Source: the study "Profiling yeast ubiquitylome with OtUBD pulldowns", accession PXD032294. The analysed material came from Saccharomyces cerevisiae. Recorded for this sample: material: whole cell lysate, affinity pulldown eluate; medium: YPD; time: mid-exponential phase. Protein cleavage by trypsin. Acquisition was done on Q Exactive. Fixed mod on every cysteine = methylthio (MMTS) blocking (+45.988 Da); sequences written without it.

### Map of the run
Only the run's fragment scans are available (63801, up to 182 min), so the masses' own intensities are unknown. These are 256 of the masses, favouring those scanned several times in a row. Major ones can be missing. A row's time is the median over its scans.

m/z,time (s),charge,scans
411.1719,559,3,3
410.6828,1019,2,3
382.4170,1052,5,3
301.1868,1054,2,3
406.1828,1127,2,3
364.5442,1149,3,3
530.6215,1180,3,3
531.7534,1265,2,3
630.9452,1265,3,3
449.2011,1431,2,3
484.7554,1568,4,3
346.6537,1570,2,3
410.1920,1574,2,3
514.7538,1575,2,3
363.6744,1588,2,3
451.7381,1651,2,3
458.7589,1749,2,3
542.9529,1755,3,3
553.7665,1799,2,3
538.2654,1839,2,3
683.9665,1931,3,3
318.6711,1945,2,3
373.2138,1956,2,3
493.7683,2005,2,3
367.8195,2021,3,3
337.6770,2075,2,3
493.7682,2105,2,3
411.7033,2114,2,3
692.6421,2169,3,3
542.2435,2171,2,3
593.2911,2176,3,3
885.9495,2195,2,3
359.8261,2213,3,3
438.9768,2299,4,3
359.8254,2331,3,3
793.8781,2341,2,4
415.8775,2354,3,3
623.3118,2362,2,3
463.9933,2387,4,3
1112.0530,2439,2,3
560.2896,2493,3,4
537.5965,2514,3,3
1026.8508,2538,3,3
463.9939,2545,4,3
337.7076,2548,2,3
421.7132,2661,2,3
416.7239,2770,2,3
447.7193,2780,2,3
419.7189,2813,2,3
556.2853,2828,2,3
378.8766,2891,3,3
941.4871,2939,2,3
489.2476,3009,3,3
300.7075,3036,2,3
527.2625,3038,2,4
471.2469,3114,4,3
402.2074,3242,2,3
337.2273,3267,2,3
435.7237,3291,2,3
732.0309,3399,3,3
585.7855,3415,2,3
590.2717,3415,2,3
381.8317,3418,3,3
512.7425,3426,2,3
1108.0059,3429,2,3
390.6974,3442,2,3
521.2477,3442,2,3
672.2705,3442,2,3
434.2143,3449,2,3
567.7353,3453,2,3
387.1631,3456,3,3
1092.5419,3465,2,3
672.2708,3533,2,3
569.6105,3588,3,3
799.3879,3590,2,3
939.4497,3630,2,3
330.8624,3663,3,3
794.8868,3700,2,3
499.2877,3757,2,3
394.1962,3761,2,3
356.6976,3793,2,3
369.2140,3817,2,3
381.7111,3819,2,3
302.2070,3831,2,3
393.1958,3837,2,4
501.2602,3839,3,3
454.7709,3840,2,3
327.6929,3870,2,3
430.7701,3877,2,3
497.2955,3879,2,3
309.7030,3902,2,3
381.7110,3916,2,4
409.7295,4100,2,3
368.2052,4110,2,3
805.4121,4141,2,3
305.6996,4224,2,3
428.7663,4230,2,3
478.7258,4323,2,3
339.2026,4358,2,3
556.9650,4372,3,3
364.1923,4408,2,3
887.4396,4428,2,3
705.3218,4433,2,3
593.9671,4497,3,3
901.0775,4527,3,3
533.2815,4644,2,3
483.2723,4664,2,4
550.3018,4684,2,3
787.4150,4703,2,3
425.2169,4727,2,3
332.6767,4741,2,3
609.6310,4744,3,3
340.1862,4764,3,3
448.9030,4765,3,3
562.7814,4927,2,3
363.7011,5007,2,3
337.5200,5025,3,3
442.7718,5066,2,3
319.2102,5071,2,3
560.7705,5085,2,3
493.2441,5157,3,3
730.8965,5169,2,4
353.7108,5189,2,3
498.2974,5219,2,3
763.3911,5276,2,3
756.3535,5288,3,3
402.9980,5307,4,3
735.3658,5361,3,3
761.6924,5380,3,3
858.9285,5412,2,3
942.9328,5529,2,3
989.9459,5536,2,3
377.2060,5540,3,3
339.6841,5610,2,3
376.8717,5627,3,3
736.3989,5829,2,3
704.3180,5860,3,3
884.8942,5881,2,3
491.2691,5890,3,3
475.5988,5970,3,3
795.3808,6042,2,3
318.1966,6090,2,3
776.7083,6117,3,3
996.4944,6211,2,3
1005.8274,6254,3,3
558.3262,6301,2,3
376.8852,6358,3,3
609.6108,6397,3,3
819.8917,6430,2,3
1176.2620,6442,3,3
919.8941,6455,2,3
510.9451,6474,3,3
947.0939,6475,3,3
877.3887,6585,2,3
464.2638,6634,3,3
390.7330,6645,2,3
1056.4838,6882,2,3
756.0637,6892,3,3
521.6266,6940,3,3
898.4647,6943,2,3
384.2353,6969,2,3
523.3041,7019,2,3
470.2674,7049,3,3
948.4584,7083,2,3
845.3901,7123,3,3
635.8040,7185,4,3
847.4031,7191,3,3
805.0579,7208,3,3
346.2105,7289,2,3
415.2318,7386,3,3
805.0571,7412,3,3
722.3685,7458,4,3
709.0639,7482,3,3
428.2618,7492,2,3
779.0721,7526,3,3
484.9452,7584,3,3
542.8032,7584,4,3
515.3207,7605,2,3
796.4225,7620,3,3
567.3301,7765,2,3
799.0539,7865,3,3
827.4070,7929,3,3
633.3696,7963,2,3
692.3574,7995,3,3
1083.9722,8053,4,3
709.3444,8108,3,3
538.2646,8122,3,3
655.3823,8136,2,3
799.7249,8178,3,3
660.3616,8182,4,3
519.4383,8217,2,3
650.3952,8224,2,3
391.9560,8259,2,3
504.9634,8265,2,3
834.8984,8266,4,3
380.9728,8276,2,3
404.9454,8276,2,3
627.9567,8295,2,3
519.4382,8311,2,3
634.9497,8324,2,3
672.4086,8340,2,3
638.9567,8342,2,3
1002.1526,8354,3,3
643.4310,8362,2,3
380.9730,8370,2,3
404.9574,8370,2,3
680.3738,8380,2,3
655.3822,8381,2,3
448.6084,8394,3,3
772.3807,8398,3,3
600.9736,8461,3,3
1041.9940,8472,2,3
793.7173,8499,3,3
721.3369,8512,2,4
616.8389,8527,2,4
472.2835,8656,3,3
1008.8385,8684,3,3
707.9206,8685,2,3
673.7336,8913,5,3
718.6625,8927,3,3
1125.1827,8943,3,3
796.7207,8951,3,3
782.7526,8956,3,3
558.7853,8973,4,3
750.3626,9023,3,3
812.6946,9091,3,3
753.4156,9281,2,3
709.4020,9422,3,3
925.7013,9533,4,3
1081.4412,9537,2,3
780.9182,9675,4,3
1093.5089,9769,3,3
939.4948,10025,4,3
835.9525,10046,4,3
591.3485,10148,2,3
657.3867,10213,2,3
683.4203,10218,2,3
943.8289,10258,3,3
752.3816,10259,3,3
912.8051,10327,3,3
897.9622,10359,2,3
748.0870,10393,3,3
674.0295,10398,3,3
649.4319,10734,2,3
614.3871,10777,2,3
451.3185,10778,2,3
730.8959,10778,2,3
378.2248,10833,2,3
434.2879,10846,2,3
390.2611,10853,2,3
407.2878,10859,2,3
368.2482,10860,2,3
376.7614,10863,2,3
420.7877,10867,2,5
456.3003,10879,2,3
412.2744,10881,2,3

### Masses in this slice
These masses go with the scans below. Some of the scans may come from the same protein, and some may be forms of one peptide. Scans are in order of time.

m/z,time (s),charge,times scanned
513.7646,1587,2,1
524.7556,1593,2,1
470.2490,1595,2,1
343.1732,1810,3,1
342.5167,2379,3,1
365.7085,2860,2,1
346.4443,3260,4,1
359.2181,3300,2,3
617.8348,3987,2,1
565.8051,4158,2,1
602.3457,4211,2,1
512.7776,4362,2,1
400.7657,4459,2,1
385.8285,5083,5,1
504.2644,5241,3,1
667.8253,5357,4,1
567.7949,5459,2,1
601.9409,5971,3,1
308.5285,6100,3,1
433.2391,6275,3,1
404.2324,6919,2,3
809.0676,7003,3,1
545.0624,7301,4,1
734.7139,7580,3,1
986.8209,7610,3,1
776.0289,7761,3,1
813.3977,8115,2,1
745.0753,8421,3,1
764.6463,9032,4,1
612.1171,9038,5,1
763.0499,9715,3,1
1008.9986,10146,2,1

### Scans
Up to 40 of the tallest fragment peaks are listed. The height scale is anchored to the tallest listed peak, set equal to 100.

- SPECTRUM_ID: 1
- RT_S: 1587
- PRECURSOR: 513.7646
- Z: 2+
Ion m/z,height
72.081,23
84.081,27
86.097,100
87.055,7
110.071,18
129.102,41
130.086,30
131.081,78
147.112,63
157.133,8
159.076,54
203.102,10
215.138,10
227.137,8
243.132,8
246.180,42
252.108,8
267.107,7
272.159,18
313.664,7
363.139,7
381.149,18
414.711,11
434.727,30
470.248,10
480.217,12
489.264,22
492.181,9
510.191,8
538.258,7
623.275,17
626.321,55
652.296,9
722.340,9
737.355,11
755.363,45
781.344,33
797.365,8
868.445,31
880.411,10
ID: SALEHNEVK [high]
Source protein: SRP-independent targeting protein 3 (PHO88, P38264)
Fragment ions: 72.081 [Imm-V], 84.081 [Imm-K-NH3], 86.097 [Imm-L/I], 87.055 [Imm-N], 110.071 [Imm-H], 129.102 [y1-H2O], 130.086 [y1-NH3], 131.081 [a2], 147.112 [y1], 159.076 [b2], 215.138 [int. LE-CO], 243.132 [int. LE], 246.180 [y2], 252.108 [int. HN], 267.107 [int. EH], 272.159 [b3], 313.664 [y5++], 363.139 [int. EHN-H2O], 381.149 [int. EHN], 434.727 [y7++], 470.248 [y8++], 480.217 [int. HNEV], 489.264 [y4], 510.191 [int. EHNE], 538.258 [b5], 626.321 [y5], 652.296 [b6], 737.355 [y6-H2O], 755.363 [y6], 781.344 [b7], 868.445 [y7], 880.411 [b8]

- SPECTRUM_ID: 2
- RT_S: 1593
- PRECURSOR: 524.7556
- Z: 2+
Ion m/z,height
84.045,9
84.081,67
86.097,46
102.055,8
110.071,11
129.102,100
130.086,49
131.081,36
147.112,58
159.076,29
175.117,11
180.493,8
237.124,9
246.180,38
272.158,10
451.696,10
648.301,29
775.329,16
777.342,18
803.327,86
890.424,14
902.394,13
Against scan 1, the neutral mass is about 21.98 Da heavier. The peaks in common include scan 1's b2, b3, y1 and y2. Moved by the same mass: that scan's b7 to 803.327, b8 to 902.394, y5 to 648.301, y6 to 777.342, y7 to 890.424.
ID: SALEHNEVK plus a sodium ion in place of a proton (+21.982 Da), site not determined [fairly high]
Source protein: SRP-independent targeting protein 3 (PHO88, P38264)
Fragment ions: 84.045 [Imm-E-H2O], 84.081 [Imm-K-NH3], 86.097 [Imm-L/I], 102.055 [Imm-E], 110.071 [Imm-H], 129.102 [y1-H2O], 130.086 [y1-NH3], 131.081 [a2], 147.112 [y1], 159.076 [b2], 246.180 [y2], 272.158 [b3], 451.696 [b8++], 648.301 [y5], 775.329 [a7], 777.342 [y6], 803.327 [b7], 890.424 [y7], 902.394 [b8]

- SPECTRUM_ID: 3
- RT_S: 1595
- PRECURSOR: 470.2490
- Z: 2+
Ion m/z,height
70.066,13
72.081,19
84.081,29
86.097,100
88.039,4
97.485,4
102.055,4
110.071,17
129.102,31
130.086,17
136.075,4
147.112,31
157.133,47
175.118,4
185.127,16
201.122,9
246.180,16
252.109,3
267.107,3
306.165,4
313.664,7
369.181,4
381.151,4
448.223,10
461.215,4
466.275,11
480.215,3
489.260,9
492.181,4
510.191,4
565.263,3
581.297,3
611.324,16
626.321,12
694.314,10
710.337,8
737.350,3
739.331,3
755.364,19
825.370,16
Relative to scan 1, this peptide measures about 87.03 Da lighter. The peaks in common include scan 1's y1, y2, y4, y5, y5++ and y6. Moved by the same mass: that scan's b3 to 185.127 (b2 here), b6 to 565.263 (b5 here), b7 to 694.314 (b6 here).
ID: ALEHNEVK [high]
Source protein: SRP-independent targeting protein 3 (PHO88, P38264)
Fragment ions: 72.081 [Imm-V], 84.081 [Imm-K-NH3], 86.097 [Imm-L/I], 102.055 [Imm-E], 110.071 [Imm-H], 129.102 [y1-H2O], 130.086 [y1-NH3], 147.112 [y1], 157.133 [a2], 185.127 [b2], 246.180 [y2], 252.109 [int. HN], 267.107 [int. EH], 313.664 [y5++], 369.181 [y6-H2O++], 381.151 [int. EHN], 480.215 [int. HNEV], 489.260 [y4], 510.191 [int. EHNE], 565.263 [b5], 626.321 [y5], 694.314 [b6], 737.350 [y6-H2O], 755.364 [y6]

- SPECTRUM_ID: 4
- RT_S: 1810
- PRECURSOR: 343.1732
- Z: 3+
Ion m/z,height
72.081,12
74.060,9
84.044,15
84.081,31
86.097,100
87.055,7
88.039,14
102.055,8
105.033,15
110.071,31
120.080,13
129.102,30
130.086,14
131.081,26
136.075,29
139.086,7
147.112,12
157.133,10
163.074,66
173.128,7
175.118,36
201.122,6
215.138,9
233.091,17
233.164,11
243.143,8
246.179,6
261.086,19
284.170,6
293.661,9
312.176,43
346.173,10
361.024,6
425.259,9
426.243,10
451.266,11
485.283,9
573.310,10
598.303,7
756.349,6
ID: SALEHN(deam)EVK [very low]
Source protein: SRP-independent targeting protein 3 (PHO88, P38264), if the peptide is right
Fragment ions: 72.081 [Imm-V], 74.060 [y1++], 84.044 [Imm-E-H2O], 84.081 [Imm-K-NH3], 86.097 [Imm-L/I], 102.055 [Imm-E], 110.071 [Imm-H], 129.102 [y1-H2O], 130.086 [y1-NH3], 131.081 [a2], 147.112 [y1], 246.179 [y2], 756.349 [y6]

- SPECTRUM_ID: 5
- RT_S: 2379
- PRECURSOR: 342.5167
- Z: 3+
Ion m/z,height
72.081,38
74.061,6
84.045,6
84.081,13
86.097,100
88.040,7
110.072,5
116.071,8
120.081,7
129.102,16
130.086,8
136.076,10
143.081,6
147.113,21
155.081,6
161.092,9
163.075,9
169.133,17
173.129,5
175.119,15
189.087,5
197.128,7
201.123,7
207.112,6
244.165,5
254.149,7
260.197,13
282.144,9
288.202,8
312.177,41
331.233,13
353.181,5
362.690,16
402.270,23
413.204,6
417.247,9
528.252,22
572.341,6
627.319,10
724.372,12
ID: ISTPVTDHR [high]
Source protein: Protein ORM2 (ORM2, Q06144)
Fragment ions: 72.081 [Imm-V], 74.061 [Imm-T], 86.097 [Imm-L/I], 88.040 [Imm-D], 110.072 [Imm-H], 161.092 [int. ST-CO], 169.133 [int. PV-CO], 173.129 [a2], 175.119 [y1], 189.087 [int. ST], 197.128 [int. PV], 201.123 [b2], 312.177 [y2], 362.690 [y6++], 413.204 [int. PVTD], 528.252 [y4], 627.319 [y5], 724.372 [y6]

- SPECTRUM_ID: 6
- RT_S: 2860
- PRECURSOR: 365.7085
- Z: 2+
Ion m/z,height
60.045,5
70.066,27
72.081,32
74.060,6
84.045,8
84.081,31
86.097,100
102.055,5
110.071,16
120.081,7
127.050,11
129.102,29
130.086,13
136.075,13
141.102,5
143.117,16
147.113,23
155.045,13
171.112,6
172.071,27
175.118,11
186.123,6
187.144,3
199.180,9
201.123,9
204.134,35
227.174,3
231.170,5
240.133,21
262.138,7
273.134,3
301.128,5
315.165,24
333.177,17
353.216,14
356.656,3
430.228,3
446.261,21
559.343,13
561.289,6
ID: GNLLEGK [high]
Source protein: 26S proteasome regulatory subunit RPN2 (RPN2, P32565)
Fragment ions: 84.045 [Imm-E-H2O], 84.081 [Imm-K-NH3], 86.097 [Imm-L/I], 102.055 [Imm-E], 129.102 [y1-H2O], 130.086 [y1-NH3], 147.113 [y1], 155.045 [b2-NH3], 172.071 [b2], 186.123 [y2-H2O], 199.180 [int. LL-CO], 204.134 [y2], 227.174 [int. LL], 315.165 [y3-H2O], 333.177 [y3], 446.261 [y4], 559.343 [y5]

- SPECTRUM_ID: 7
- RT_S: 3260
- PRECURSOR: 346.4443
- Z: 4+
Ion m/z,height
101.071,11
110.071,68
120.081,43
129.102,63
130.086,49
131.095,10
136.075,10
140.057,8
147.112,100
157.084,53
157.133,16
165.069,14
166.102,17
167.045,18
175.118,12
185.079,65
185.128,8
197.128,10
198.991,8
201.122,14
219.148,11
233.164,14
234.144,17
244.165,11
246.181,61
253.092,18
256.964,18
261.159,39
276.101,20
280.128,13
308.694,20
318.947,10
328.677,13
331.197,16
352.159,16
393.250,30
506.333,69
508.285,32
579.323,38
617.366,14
ID: DHVIHLLSHPSK [high]
Source protein: Protein SEY1 (SEY1, Q99287)
Fragment ions: 110.071 [Imm-H], 129.102 [y1-H2O], 130.086 [y1-NH3], 147.112 [y1], 166.102 [y3++], 234.144 [y2], 253.092 [b2], 261.159 [y7+++], 331.197 [y3], 352.159 [b3]

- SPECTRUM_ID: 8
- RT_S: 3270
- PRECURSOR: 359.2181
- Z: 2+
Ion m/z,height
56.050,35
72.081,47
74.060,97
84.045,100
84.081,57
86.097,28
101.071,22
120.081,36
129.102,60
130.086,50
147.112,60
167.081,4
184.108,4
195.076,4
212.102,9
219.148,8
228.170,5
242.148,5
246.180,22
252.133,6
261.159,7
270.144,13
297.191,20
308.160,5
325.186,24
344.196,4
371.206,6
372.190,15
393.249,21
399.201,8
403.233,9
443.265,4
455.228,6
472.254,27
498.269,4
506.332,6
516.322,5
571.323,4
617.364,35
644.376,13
ID: unassigned

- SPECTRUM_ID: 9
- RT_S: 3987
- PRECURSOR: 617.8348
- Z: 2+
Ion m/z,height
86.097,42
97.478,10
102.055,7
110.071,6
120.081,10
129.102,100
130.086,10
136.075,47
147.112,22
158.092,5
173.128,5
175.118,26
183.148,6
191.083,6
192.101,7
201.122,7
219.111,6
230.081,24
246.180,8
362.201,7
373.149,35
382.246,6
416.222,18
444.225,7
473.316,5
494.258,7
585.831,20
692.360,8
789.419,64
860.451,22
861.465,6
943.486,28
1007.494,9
ID: KVM(ox)APYLPGSR [high]
Source protein: 26S proteasome regulatory subunit RPN2 (RPN2, P32565)
Fragment ions: 86.097 [Imm-L/I], 136.075 [Imm-Y], 158.092 [y1-NH3], 175.118 [y1], 416.222 [y4], 585.831 [prec-CH4SO++], 692.360 [y6], 789.419 [y7], 860.451 [y8], 943.486 [y9-CH4SO], 1007.494 [y9]

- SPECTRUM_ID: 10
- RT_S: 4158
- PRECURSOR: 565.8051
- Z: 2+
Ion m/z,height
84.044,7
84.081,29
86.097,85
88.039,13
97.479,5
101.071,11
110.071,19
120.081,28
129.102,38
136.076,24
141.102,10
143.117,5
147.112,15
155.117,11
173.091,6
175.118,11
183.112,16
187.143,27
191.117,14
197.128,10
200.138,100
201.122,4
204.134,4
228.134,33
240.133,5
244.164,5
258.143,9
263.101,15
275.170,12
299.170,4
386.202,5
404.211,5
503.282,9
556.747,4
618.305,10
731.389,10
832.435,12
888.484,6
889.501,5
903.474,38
ID: NIATIDVEQK [high]
Source protein: AP-1 complex subunit beta-1 (APL2, P36000)
Fragment ions: 84.044 [Imm-E-H2O], 84.081 [Imm-K-NH3], 86.097 [Imm-L/I], 88.039 [Imm-D], 101.071 [Imm-Q], 129.102 [y1-H2O], 147.112 [y1], 173.091 [int. AT], 200.138 [a2], 228.134 [b2], 258.143 [y2-NH3], 275.170 [y2], 299.170 [b3], 386.202 [y3-H2O], 404.211 [y3], 503.282 [y4], 618.305 [y5], 731.389 [y6], 832.435 [y7], 903.474 [y8]

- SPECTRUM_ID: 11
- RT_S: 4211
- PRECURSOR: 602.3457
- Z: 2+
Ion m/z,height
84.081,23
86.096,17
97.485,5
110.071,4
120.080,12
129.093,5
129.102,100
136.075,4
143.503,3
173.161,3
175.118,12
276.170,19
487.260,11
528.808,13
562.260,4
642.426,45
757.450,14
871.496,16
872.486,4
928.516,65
ID: FKGNN(deam)GVVVLR [high]
Source protein: 26S proteasome regulatory subunit RPN2 (RPN2, P32565)
Fragment ions: 84.081 [Imm-K-NH3], 86.096 [Imm-L/I], 120.080 [Imm-F], 175.118 [y1], 276.170 [b2], 528.808 [y10++], 562.260 [b5], 642.426 [y6], 757.450 [y7], 871.496 [y8], 928.516 [y9]

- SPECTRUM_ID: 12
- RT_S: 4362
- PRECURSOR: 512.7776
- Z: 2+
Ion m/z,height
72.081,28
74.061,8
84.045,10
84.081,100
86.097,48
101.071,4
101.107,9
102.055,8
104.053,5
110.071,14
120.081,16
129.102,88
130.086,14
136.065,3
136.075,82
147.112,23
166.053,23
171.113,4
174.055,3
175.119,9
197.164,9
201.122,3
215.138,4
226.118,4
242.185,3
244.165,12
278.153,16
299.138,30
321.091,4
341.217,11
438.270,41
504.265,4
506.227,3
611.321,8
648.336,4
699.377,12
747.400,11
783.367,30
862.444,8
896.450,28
ID: KLGDSFVMK [high]
Source protein: Protein SEY1 (SEY1, Q99287)
Fragment ions: 72.081 [Imm-V], 84.081 [Imm-K-NH3], 86.097 [Imm-L/I], 101.107 [a1], 104.053 [Imm-M], 120.081 [Imm-F], 129.102 [y1-H2O], 130.086 [y1-NH3], 147.112 [y1], 242.185 [b2], 278.153 [y2], 504.265 [prec-NH3++], 611.321 [y5], 648.336 [b6], 747.400 [b7], 783.367 [y7], 896.450 [y8]

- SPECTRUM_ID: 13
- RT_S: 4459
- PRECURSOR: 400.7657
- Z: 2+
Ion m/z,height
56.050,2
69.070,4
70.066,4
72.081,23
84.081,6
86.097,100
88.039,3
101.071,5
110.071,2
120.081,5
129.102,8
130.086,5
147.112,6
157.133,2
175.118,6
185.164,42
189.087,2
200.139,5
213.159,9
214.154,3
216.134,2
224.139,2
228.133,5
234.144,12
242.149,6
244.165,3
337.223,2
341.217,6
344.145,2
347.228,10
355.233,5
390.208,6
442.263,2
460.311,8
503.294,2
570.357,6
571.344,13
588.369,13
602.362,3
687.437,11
ID: IVQLLSK [high]
Source protein: 26S proteasome regulatory subunit RPN2 (RPN2, P32565) (or a close relative)
Fragment ions: 72.081 [Imm-V], 84.081 [Imm-K-NH3], 86.097 [Imm-L/I], 101.071 [Imm-Q], 129.102 [y1-H2O], 130.086 [y1-NH3], 147.112 [y1], 185.164 [a2], 200.139 [int. VQ-CO], 213.159 [b2], 214.154 [int. QL-CO], 216.134 [y2-H2O], 228.133 [int. VQ], 234.144 [y2], 242.149 [int. QL], 341.217 [b3], 347.228 [y3], 355.233 [int. QLL], 442.263 [int. QLLS], 460.311 [y4], 570.357 [y5-H2O], 571.344 [y5-NH3], 588.369 [y5], 687.437 [y6]

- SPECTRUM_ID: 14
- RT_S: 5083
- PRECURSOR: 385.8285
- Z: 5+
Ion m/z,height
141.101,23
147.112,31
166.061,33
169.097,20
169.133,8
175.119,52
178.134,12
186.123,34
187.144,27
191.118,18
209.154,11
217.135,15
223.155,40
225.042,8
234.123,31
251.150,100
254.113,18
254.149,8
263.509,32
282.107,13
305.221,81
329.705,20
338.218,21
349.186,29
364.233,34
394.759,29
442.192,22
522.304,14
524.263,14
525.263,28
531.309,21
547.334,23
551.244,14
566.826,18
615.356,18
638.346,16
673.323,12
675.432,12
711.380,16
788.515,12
ID: IHLFGKPATGDLKRPFK [high]
Source protein: SRP-independent targeting protein 3 (PHO88, P38264)
Fragment ions: 141.101 [int. PA-CO], 147.112 [y1], 169.097 [int. PA], 186.123 [int. GK], 223.155 [a2], 251.150 [b2], 263.509 [y6+++], 329.705 [y5-NH3++], 338.218 [y5++], 364.233 [b3], 394.759 [y6++], 442.192 [int. PATGD], 522.304 [y9-H2O++], 531.309 [y9++], 547.334 [y4], 566.826 [y10++], 615.356 [y11++], 675.432 [y5], 788.515 [y6]

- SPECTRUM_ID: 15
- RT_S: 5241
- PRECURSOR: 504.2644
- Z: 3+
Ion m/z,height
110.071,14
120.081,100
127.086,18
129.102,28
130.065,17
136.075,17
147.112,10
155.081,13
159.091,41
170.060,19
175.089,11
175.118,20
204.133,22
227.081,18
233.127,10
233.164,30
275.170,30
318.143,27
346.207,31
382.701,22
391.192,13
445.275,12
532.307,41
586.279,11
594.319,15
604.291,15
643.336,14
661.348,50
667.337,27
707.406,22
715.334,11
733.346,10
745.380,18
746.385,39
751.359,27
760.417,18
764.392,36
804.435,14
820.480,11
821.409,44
ID: DKATTSFVESVAAGK [high]
Source protein: Protein SEY1 (SEY1, Q99287)
Fragment ions: 120.081 [Imm-F], 129.102 [y1-H2O], 147.112 [y1], 204.133 [y2], 275.170 [y3], 346.207 [y4], 445.275 [y5], 532.307 [y6], 586.279 [b6-H2O], 604.291 [b6], 643.336 [y7-H2O], 661.348 [y7], 733.346 [b7-H2O], 751.359 [b7], 760.417 [y8]

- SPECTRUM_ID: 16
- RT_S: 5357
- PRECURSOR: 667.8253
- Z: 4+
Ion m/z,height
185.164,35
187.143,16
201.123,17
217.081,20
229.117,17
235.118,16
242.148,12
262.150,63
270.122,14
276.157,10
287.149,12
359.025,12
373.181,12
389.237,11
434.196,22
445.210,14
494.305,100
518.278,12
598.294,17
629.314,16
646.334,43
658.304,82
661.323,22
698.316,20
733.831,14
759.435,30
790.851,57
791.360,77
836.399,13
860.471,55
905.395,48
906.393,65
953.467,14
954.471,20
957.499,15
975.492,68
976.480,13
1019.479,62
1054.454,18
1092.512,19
ID: DRTPQESQTHSQANLDTLQELEK [high]
Source protein: 1-phosphatidylinositol 3-phosphate 5-kinase FAB1 (FAB1, P34756)
Fragment ions: 276.157 [y2], 373.181 [b3], 389.237 [y3], 518.278 [y4], 598.294 [b5], 629.314 [y5-NH3], 646.334 [y5], 698.316 [b12++], 733.831 [b13++], 759.435 [y6], 790.851 [b14++], 791.360 [b14++ iso1], 860.471 [y7], 957.499 [y8-H2O], 975.492 [y8]

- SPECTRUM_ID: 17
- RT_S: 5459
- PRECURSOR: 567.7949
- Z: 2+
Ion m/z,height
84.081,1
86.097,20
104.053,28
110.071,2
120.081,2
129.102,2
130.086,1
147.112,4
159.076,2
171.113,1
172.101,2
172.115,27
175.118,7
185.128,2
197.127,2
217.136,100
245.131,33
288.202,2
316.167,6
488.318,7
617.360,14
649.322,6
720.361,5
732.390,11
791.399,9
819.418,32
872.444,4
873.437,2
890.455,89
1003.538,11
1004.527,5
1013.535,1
ID: MLASDESLLR [high]
Source protein: 26S proteasome regulatory subunit RPN2 (RPN2, P32565)
Fragment ions: 86.097 [Imm-L/I], 104.053 [Imm-M], 159.076 [int. AS], 175.118 [y1], 185.128 [int. LA], 217.136 [a2], 245.131 [b2], 288.202 [y2], 316.167 [b3], 488.318 [y4], 617.360 [y5], 732.390 [y6], 819.418 [y7], 872.444 [y8-H2O], 873.437 [y8-NH3], 890.455 [y8], 1003.538 [y9]

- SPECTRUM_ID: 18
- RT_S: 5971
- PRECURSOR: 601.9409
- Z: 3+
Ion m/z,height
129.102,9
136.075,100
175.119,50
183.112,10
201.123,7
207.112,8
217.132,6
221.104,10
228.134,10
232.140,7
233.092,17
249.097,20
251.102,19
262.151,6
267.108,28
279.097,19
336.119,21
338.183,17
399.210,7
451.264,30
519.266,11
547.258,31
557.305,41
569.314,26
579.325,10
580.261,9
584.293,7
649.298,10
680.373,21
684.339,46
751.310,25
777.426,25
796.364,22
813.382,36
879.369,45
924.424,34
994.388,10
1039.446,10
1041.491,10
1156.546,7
ID: LNDSFADDLEN(deam)GLHSR [high]
Source protein: UPF0357 protein YCL012C (YCL012C, Q8J0M4)
Fragment ions: 175.119 [y1], 228.134 [b2], 262.151 [y2], 338.183 [int. LHS], 399.210 [y3], 569.314 [y5], 684.339 [y6], 796.364 [y7-NH3], 813.382 [y7], 1041.491 [y9]

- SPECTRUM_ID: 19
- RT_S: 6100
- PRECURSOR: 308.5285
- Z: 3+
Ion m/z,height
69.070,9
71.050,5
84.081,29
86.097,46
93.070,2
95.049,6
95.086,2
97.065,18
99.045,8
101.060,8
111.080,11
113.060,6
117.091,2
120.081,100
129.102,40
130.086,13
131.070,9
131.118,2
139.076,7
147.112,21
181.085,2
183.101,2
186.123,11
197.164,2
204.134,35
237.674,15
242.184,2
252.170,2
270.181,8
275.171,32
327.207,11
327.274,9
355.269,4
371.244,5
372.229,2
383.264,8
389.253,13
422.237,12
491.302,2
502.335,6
ID: LKFLQFK [fairly high]
Source protein: Sorting nexin-41 (SNX41, Q04053)
Fragment ions: 84.081 [Imm-K-NH3], 86.097 [Imm-L/I], 120.081 [Imm-F], 129.102 [y1-H2O], 130.086 [y1-NH3], 147.112 [y1], 186.123 [b3-H2O++], 242.184 [b2], 371.244 [b3-H2O], 372.229 [b3-NH3], 389.253 [b3], 422.237 [y3], 502.335 [b4]

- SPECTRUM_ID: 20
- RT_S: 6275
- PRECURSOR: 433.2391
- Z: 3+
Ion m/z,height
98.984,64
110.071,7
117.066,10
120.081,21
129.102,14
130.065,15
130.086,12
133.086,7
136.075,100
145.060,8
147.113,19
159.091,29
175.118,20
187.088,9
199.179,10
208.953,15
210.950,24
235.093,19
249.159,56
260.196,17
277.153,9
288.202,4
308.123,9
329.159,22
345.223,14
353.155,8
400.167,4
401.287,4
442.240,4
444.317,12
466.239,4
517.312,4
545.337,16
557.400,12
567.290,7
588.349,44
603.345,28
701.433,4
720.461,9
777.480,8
ID: TNHITWLSGIR [high]
Source protein: Maintenance of telomere capping protein 5 (MTC5, Q03897)
Fragment ions: 110.071 [Imm-H], 159.091 [Imm-W], 175.118 [y1], 288.202 [y2], 345.223 [y3], 353.155 [b3], 466.239 [b4], 545.337 [y5], 567.290 [b5]

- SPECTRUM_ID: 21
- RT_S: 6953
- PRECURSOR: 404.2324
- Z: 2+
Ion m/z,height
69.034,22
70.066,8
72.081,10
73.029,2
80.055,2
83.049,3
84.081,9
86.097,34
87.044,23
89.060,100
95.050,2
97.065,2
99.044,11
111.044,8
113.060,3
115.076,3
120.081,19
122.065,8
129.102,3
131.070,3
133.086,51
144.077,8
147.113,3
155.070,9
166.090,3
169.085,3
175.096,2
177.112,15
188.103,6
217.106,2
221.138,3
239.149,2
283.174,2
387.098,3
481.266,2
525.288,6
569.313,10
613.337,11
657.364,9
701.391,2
ID: unknown

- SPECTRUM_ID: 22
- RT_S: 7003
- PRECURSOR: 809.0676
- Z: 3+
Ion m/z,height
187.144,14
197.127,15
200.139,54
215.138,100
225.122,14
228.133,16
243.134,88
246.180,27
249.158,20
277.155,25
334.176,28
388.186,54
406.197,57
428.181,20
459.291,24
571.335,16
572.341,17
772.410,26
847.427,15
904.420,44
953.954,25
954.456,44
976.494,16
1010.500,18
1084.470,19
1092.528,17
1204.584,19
ID: ELYLVDSETGRGEGFPTDNVVK [fairly high]
Source protein: Arginyl-tRNA--protein transferase 1 (ATE1, P16639)
Fragment ions: 215.138 [a2], 225.122 [b2-H2O], 243.134 [b2], 246.180 [y2], 249.158 [int. LY-CO], 277.155 [int. LY], 388.186 [b3-H2O], 406.197 [b3], 459.291 [y4], 772.410 [y7], 904.420 [y17++], 953.954 [y18++], 954.456 [y18++ iso1], 976.494 [y9], 1010.500 [y19++]

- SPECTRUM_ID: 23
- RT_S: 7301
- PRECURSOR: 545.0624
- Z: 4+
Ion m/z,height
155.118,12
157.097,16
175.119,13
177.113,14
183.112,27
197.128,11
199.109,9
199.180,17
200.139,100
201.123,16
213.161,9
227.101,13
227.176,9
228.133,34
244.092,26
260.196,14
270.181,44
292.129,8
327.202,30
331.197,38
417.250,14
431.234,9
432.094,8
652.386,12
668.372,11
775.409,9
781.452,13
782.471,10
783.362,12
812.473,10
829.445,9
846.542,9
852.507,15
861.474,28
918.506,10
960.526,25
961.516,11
ID: NLVPELKDHVIHLLSHPSK isolated at M+1 [fairly high]
Source protein: Protein SEY1 (SEY1, Q99287)
Fragment ions: 157.097 [y3-H2O++], 200.139 [a2], 228.133 [b2], 327.202 [b3], 331.197 [y3], 668.372 [y6], 781.452 [y7], 812.473 [y14++], 918.506 [y8]

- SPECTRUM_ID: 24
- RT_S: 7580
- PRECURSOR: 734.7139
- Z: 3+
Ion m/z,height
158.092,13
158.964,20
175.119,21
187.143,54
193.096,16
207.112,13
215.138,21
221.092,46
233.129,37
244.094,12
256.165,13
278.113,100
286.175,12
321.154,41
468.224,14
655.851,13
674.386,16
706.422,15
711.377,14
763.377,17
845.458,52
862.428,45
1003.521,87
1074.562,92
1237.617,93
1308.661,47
ID: YGGAFTIALAYAGTGNNSAVKR [fairly high]
Source protein: 26S proteasome regulatory subunit RPN2 (RPN2, P32565)
Fragment ions: 158.092 [y1-NH3], 175.119 [y1], 187.143 [int. TI-CO], 193.096 [a2], 215.138 [int. TI], 221.092 [b2], 256.165 [int. ALA], 278.113 [b3], 286.175 [int. TIA], 674.386 [y6], 711.377 [y14++], 763.377 [b8-H2O], 845.458 [y8], 1003.521 [y10], 1074.562 [y11], 1237.617 [y12], 1308.661 [y13]

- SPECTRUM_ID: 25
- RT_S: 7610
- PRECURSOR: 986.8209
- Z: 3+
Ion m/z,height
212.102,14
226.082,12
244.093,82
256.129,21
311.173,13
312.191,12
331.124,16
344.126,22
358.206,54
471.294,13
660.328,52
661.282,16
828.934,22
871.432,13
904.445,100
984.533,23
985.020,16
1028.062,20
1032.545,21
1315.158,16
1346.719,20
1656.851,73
ID: NESPAFEESPLTPNVSNLKPFPSQSNK [fairly high]
Source protein: Protein ORM2 (ORM2, Q06144)
Fragment ions: 212.102 [int. PN], 226.082 [b2-H2O], 244.093 [b2], 256.129 [int. SPA], 311.173 [int. PNV], 312.191 [int. PLT], 331.124 [b3], 660.328 [y6], 661.282 [int. PAFEES], 828.934 [y15++], 904.445 [y8], 984.533 [y18++], 1028.062 [y19++], 1032.545 [y9], 1346.719 [y12], 1656.851 [y15]

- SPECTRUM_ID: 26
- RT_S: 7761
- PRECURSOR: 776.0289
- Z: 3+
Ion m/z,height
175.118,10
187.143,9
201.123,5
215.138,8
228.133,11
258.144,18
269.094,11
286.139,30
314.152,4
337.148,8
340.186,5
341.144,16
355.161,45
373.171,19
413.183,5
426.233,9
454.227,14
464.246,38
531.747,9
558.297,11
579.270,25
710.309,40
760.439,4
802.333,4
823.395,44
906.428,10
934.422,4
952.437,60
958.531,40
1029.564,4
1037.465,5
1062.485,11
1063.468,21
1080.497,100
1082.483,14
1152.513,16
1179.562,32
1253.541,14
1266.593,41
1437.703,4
ID: no reliable match

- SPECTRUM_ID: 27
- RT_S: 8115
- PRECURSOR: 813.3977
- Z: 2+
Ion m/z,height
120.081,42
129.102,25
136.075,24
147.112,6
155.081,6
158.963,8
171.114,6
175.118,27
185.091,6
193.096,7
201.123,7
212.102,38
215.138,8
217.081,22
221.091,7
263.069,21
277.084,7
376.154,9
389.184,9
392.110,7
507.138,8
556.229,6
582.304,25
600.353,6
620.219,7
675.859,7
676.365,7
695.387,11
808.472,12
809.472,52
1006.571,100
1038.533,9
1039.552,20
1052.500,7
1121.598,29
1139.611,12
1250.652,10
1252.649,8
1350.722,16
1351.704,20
ID: IDM(ox)EDPTIIMYIR [high]
Source protein: SRP-independent targeting protein 3 (PHO88, P38264)
Fragment ions: 136.075 [Imm-Y], 175.118 [y1], 201.123 [a2], 376.154 [b3], 392.110 [int. DM(ox)E], 507.138 [int. DM(ox)ED], 582.304 [y4], 620.219 [b5], 695.387 [y5], 808.472 [y6], 1006.571 [y8], 1121.598 [y9]

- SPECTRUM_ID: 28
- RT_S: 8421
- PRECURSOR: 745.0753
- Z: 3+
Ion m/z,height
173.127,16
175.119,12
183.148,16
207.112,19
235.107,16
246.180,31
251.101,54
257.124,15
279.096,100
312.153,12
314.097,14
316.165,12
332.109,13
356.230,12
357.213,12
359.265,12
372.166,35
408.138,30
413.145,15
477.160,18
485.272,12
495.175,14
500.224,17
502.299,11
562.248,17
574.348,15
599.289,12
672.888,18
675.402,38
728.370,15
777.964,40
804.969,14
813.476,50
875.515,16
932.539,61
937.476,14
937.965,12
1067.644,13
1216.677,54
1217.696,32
ID: YDESIAPLKGNLGSLTSQLVK [high]
Source protein: Protein SEY1 (SEY1, Q99287)
Fragment ions: 246.180 [y2], 251.101 [a2], 279.096 [b2], 314.097 [int. DES-H2O], 332.109 [int. DES], 359.265 [y3], 408.138 [b3], 477.160 [b4-H2O], 495.175 [b4], 574.348 [y5], 672.888 [y13++], 675.402 [y6], 777.964 [y15++], 804.969 [y16-NH3++], 813.476 [y16++], 875.515 [y8], 932.539 [y9], 937.965 [b18++], 1216.677 [y12]

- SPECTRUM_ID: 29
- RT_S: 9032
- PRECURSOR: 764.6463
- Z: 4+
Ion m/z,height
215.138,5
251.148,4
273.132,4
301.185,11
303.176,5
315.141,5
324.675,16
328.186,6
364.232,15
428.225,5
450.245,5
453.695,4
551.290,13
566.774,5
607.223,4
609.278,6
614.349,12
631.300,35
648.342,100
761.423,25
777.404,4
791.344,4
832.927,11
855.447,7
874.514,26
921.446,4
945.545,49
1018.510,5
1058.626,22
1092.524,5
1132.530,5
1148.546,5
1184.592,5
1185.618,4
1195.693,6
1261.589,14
ID: LIHGPHAEYNEIQGWDHLALLPTFGAR [high]
Source protein: Pyruvate decarboxylase isozyme 2 (PDC5, P16467)
Fragment ions: 251.148 [int. IH], 303.176 [y3], 324.675 [y6++], 328.186 [b6++], 364.232 [b3], 428.225 [b8++], 450.245 [y4], 551.290 [y5], 566.774 [b10++], 631.300 [b11++], 648.342 [y6], 761.423 [y7], 777.404 [y14++], 832.927 [y15-NH3++], 855.447 [b8], 874.514 [y8], 945.545 [y9], 1018.510 [b9], 1058.626 [y10], 1092.524 [y19-NH3++], 1132.530 [b10], 1195.693 [y11], 1261.589 [b11]

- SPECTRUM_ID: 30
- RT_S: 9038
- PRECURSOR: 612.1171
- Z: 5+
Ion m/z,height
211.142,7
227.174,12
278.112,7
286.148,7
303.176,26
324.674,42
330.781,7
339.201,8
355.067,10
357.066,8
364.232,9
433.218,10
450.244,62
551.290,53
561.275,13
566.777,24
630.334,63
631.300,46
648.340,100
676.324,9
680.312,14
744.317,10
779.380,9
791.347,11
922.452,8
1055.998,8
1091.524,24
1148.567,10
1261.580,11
ID: LIHGPHAEYNEIQGWDHLALLPTFGAR isolated at M+1 [fairly high]
Source protein: Pyruvate decarboxylase isozyme 2 (PDC5, P16467)
Fragment ions: 211.142 [int. LP], 227.174 [b2], 278.112 [int. YN], 286.148 [y3-NH3], 303.176 [y3], 324.674 [y6++], 364.232 [b3], 433.218 [y4-NH3], 450.244 [y4], 551.290 [y5], 566.777 [b10++], 630.334 [y6-H2O], 631.300 [b11++], 648.340 [y6], 1055.998 [b18++], 1091.524 [b19++], 1261.580 [b11]

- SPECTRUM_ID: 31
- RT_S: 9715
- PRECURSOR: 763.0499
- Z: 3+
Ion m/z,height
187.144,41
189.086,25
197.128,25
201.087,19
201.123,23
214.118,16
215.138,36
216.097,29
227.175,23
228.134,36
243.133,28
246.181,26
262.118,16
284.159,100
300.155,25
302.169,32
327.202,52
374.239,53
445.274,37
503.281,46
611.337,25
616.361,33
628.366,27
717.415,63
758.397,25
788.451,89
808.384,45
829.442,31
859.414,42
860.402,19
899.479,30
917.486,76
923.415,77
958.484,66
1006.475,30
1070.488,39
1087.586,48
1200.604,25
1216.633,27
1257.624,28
ID: STLLNVLFNTNFDTM(ox)DAQVK [fairly high]
Source protein: Protein SEY1 (SEY1, Q99287)
Fragment ions: 189.086 [b2], 246.181 [y2], 284.159 [b3-H2O], 302.169 [b3], 327.202 [int. LNV], 374.239 [y3], 445.274 [y4], 611.337 [b6-NH3], 628.366 [b6], 808.384 [y7], 859.414 [y8-CH4SO], 923.415 [y8], 1006.475 [y9-CH4SO], 1070.488 [y9]

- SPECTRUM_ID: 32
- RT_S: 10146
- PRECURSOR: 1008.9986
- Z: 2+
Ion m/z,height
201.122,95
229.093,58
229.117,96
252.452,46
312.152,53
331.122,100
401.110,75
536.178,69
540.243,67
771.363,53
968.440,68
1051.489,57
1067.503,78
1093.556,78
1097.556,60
ID: NNPDVSGGNIVSQDLLDLF [low]
Source protein: AP-1 complex subunit beta-1 (APL2, P36000), if the peptide is right
Fragment ions: 229.093 [b2], 331.122 [int. SQD], 540.243 [b5], 968.440 [b10], 1067.503 [b11]

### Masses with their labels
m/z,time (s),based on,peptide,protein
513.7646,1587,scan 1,SALEHNEVK,PHO88
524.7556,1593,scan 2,SALEHNEVK + a sodium ion in place of a proton (+21.982 Da) (site open),PHO88
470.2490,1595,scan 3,ALEHNEVK,PHO88
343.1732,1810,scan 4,SALEHN(deam)EVK (only a guess),"PHO88, if the peptide is right"
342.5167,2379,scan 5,ISTPVTDHR,ORM2
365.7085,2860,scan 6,GNLLEGK,RPN2
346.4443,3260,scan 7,DHVIHLLSHPSK,SEY1
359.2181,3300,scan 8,unknown,-
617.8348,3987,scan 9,KVM(ox)APYLPGSR,RPN2
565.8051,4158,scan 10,NIATIDVEQK,APL2
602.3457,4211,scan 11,FKGNN(deam)GVVVLR,RPN2
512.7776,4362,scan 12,KLGDSFVMK,SEY1
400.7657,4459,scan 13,IVQLLSK,RPN2 (or a close relative)
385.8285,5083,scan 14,IHLFGKPATGDLKRPFK,PHO88
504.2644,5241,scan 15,DKATTSFVESVAAGK,SEY1
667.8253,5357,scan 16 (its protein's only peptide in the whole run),DRTPQESQTHSQANLDTLQELEK,FAB1 (rests on one peptide)
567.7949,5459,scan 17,MLASDESLLR,RPN2
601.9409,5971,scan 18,LNDSFADDLEN(deam)GLHSR,YCL012C
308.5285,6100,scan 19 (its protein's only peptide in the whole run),LKFLQFK,SNX41 (rests on one peptide)
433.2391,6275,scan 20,TNHITWLSGIR,MTC5
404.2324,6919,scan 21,unknown,-
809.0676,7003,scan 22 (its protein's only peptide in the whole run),ELYLVDSETGRGEGFPTDNVVK,ATE1 (rests on one peptide)
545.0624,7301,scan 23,NLVPELKDHVIHLLSHPSK isolated at M+1,SEY1
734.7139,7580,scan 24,YGGAFTIALAYAGTGNNSAVKR,RPN2
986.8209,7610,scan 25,NESPAFEESPLTPNVSNLKPFPSQSNK,ORM2
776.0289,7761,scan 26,unknown,-
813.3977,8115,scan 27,IDM(ox)EDPTIIMYIR,PHO88
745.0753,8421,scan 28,YDESIAPLKGNLGSLTSQLVK,SEY1
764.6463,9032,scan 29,LIHGPHAEYNEIQGWDHLALLPTFGAR,PDC5
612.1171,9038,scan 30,LIHGPHAEYNEIQGWDHLALLPTFGAR isolated at M+1,PDC5
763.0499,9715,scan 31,STLLNVLFNTNFDTM(ox)DAQVK,SEY1
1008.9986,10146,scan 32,NNPDVSGGNIVSQDLLDLF (uncertain),"APL2, if the peptide is right"

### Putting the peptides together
- Scans 1, 2, 3, 14 and 27: 4 peptides of SRP-independent targeting protein 3 (PHO88, P38264). These scans cover residues 21-33 and 129-154 of its 188 residues. Scan 4 may belong here too.
- Scans 5 and 25: 2 peptides of Protein ORM2 (ORM2, Q06144). These scans cover residues 7-42 of its 216 residues.
- Scans 6, 9, 11, 13, 17 and 24: 6 peptides of 26S proteasome regulatory subunit RPN2 (RPN2, P32565). These scans cover residues 377-394, 539-570, 605-611 and 896-906 of its 945 residues. 1 of the peptides could also come from a close relative.
- Scans 7, 12, 15, 23, 28 and 31: 6 peptides of Protein SEY1 (SEY1, Q99287). These scans cover residues 51-70, 244-252, 318-338, 401-415 and 471-489 of its 776 residues.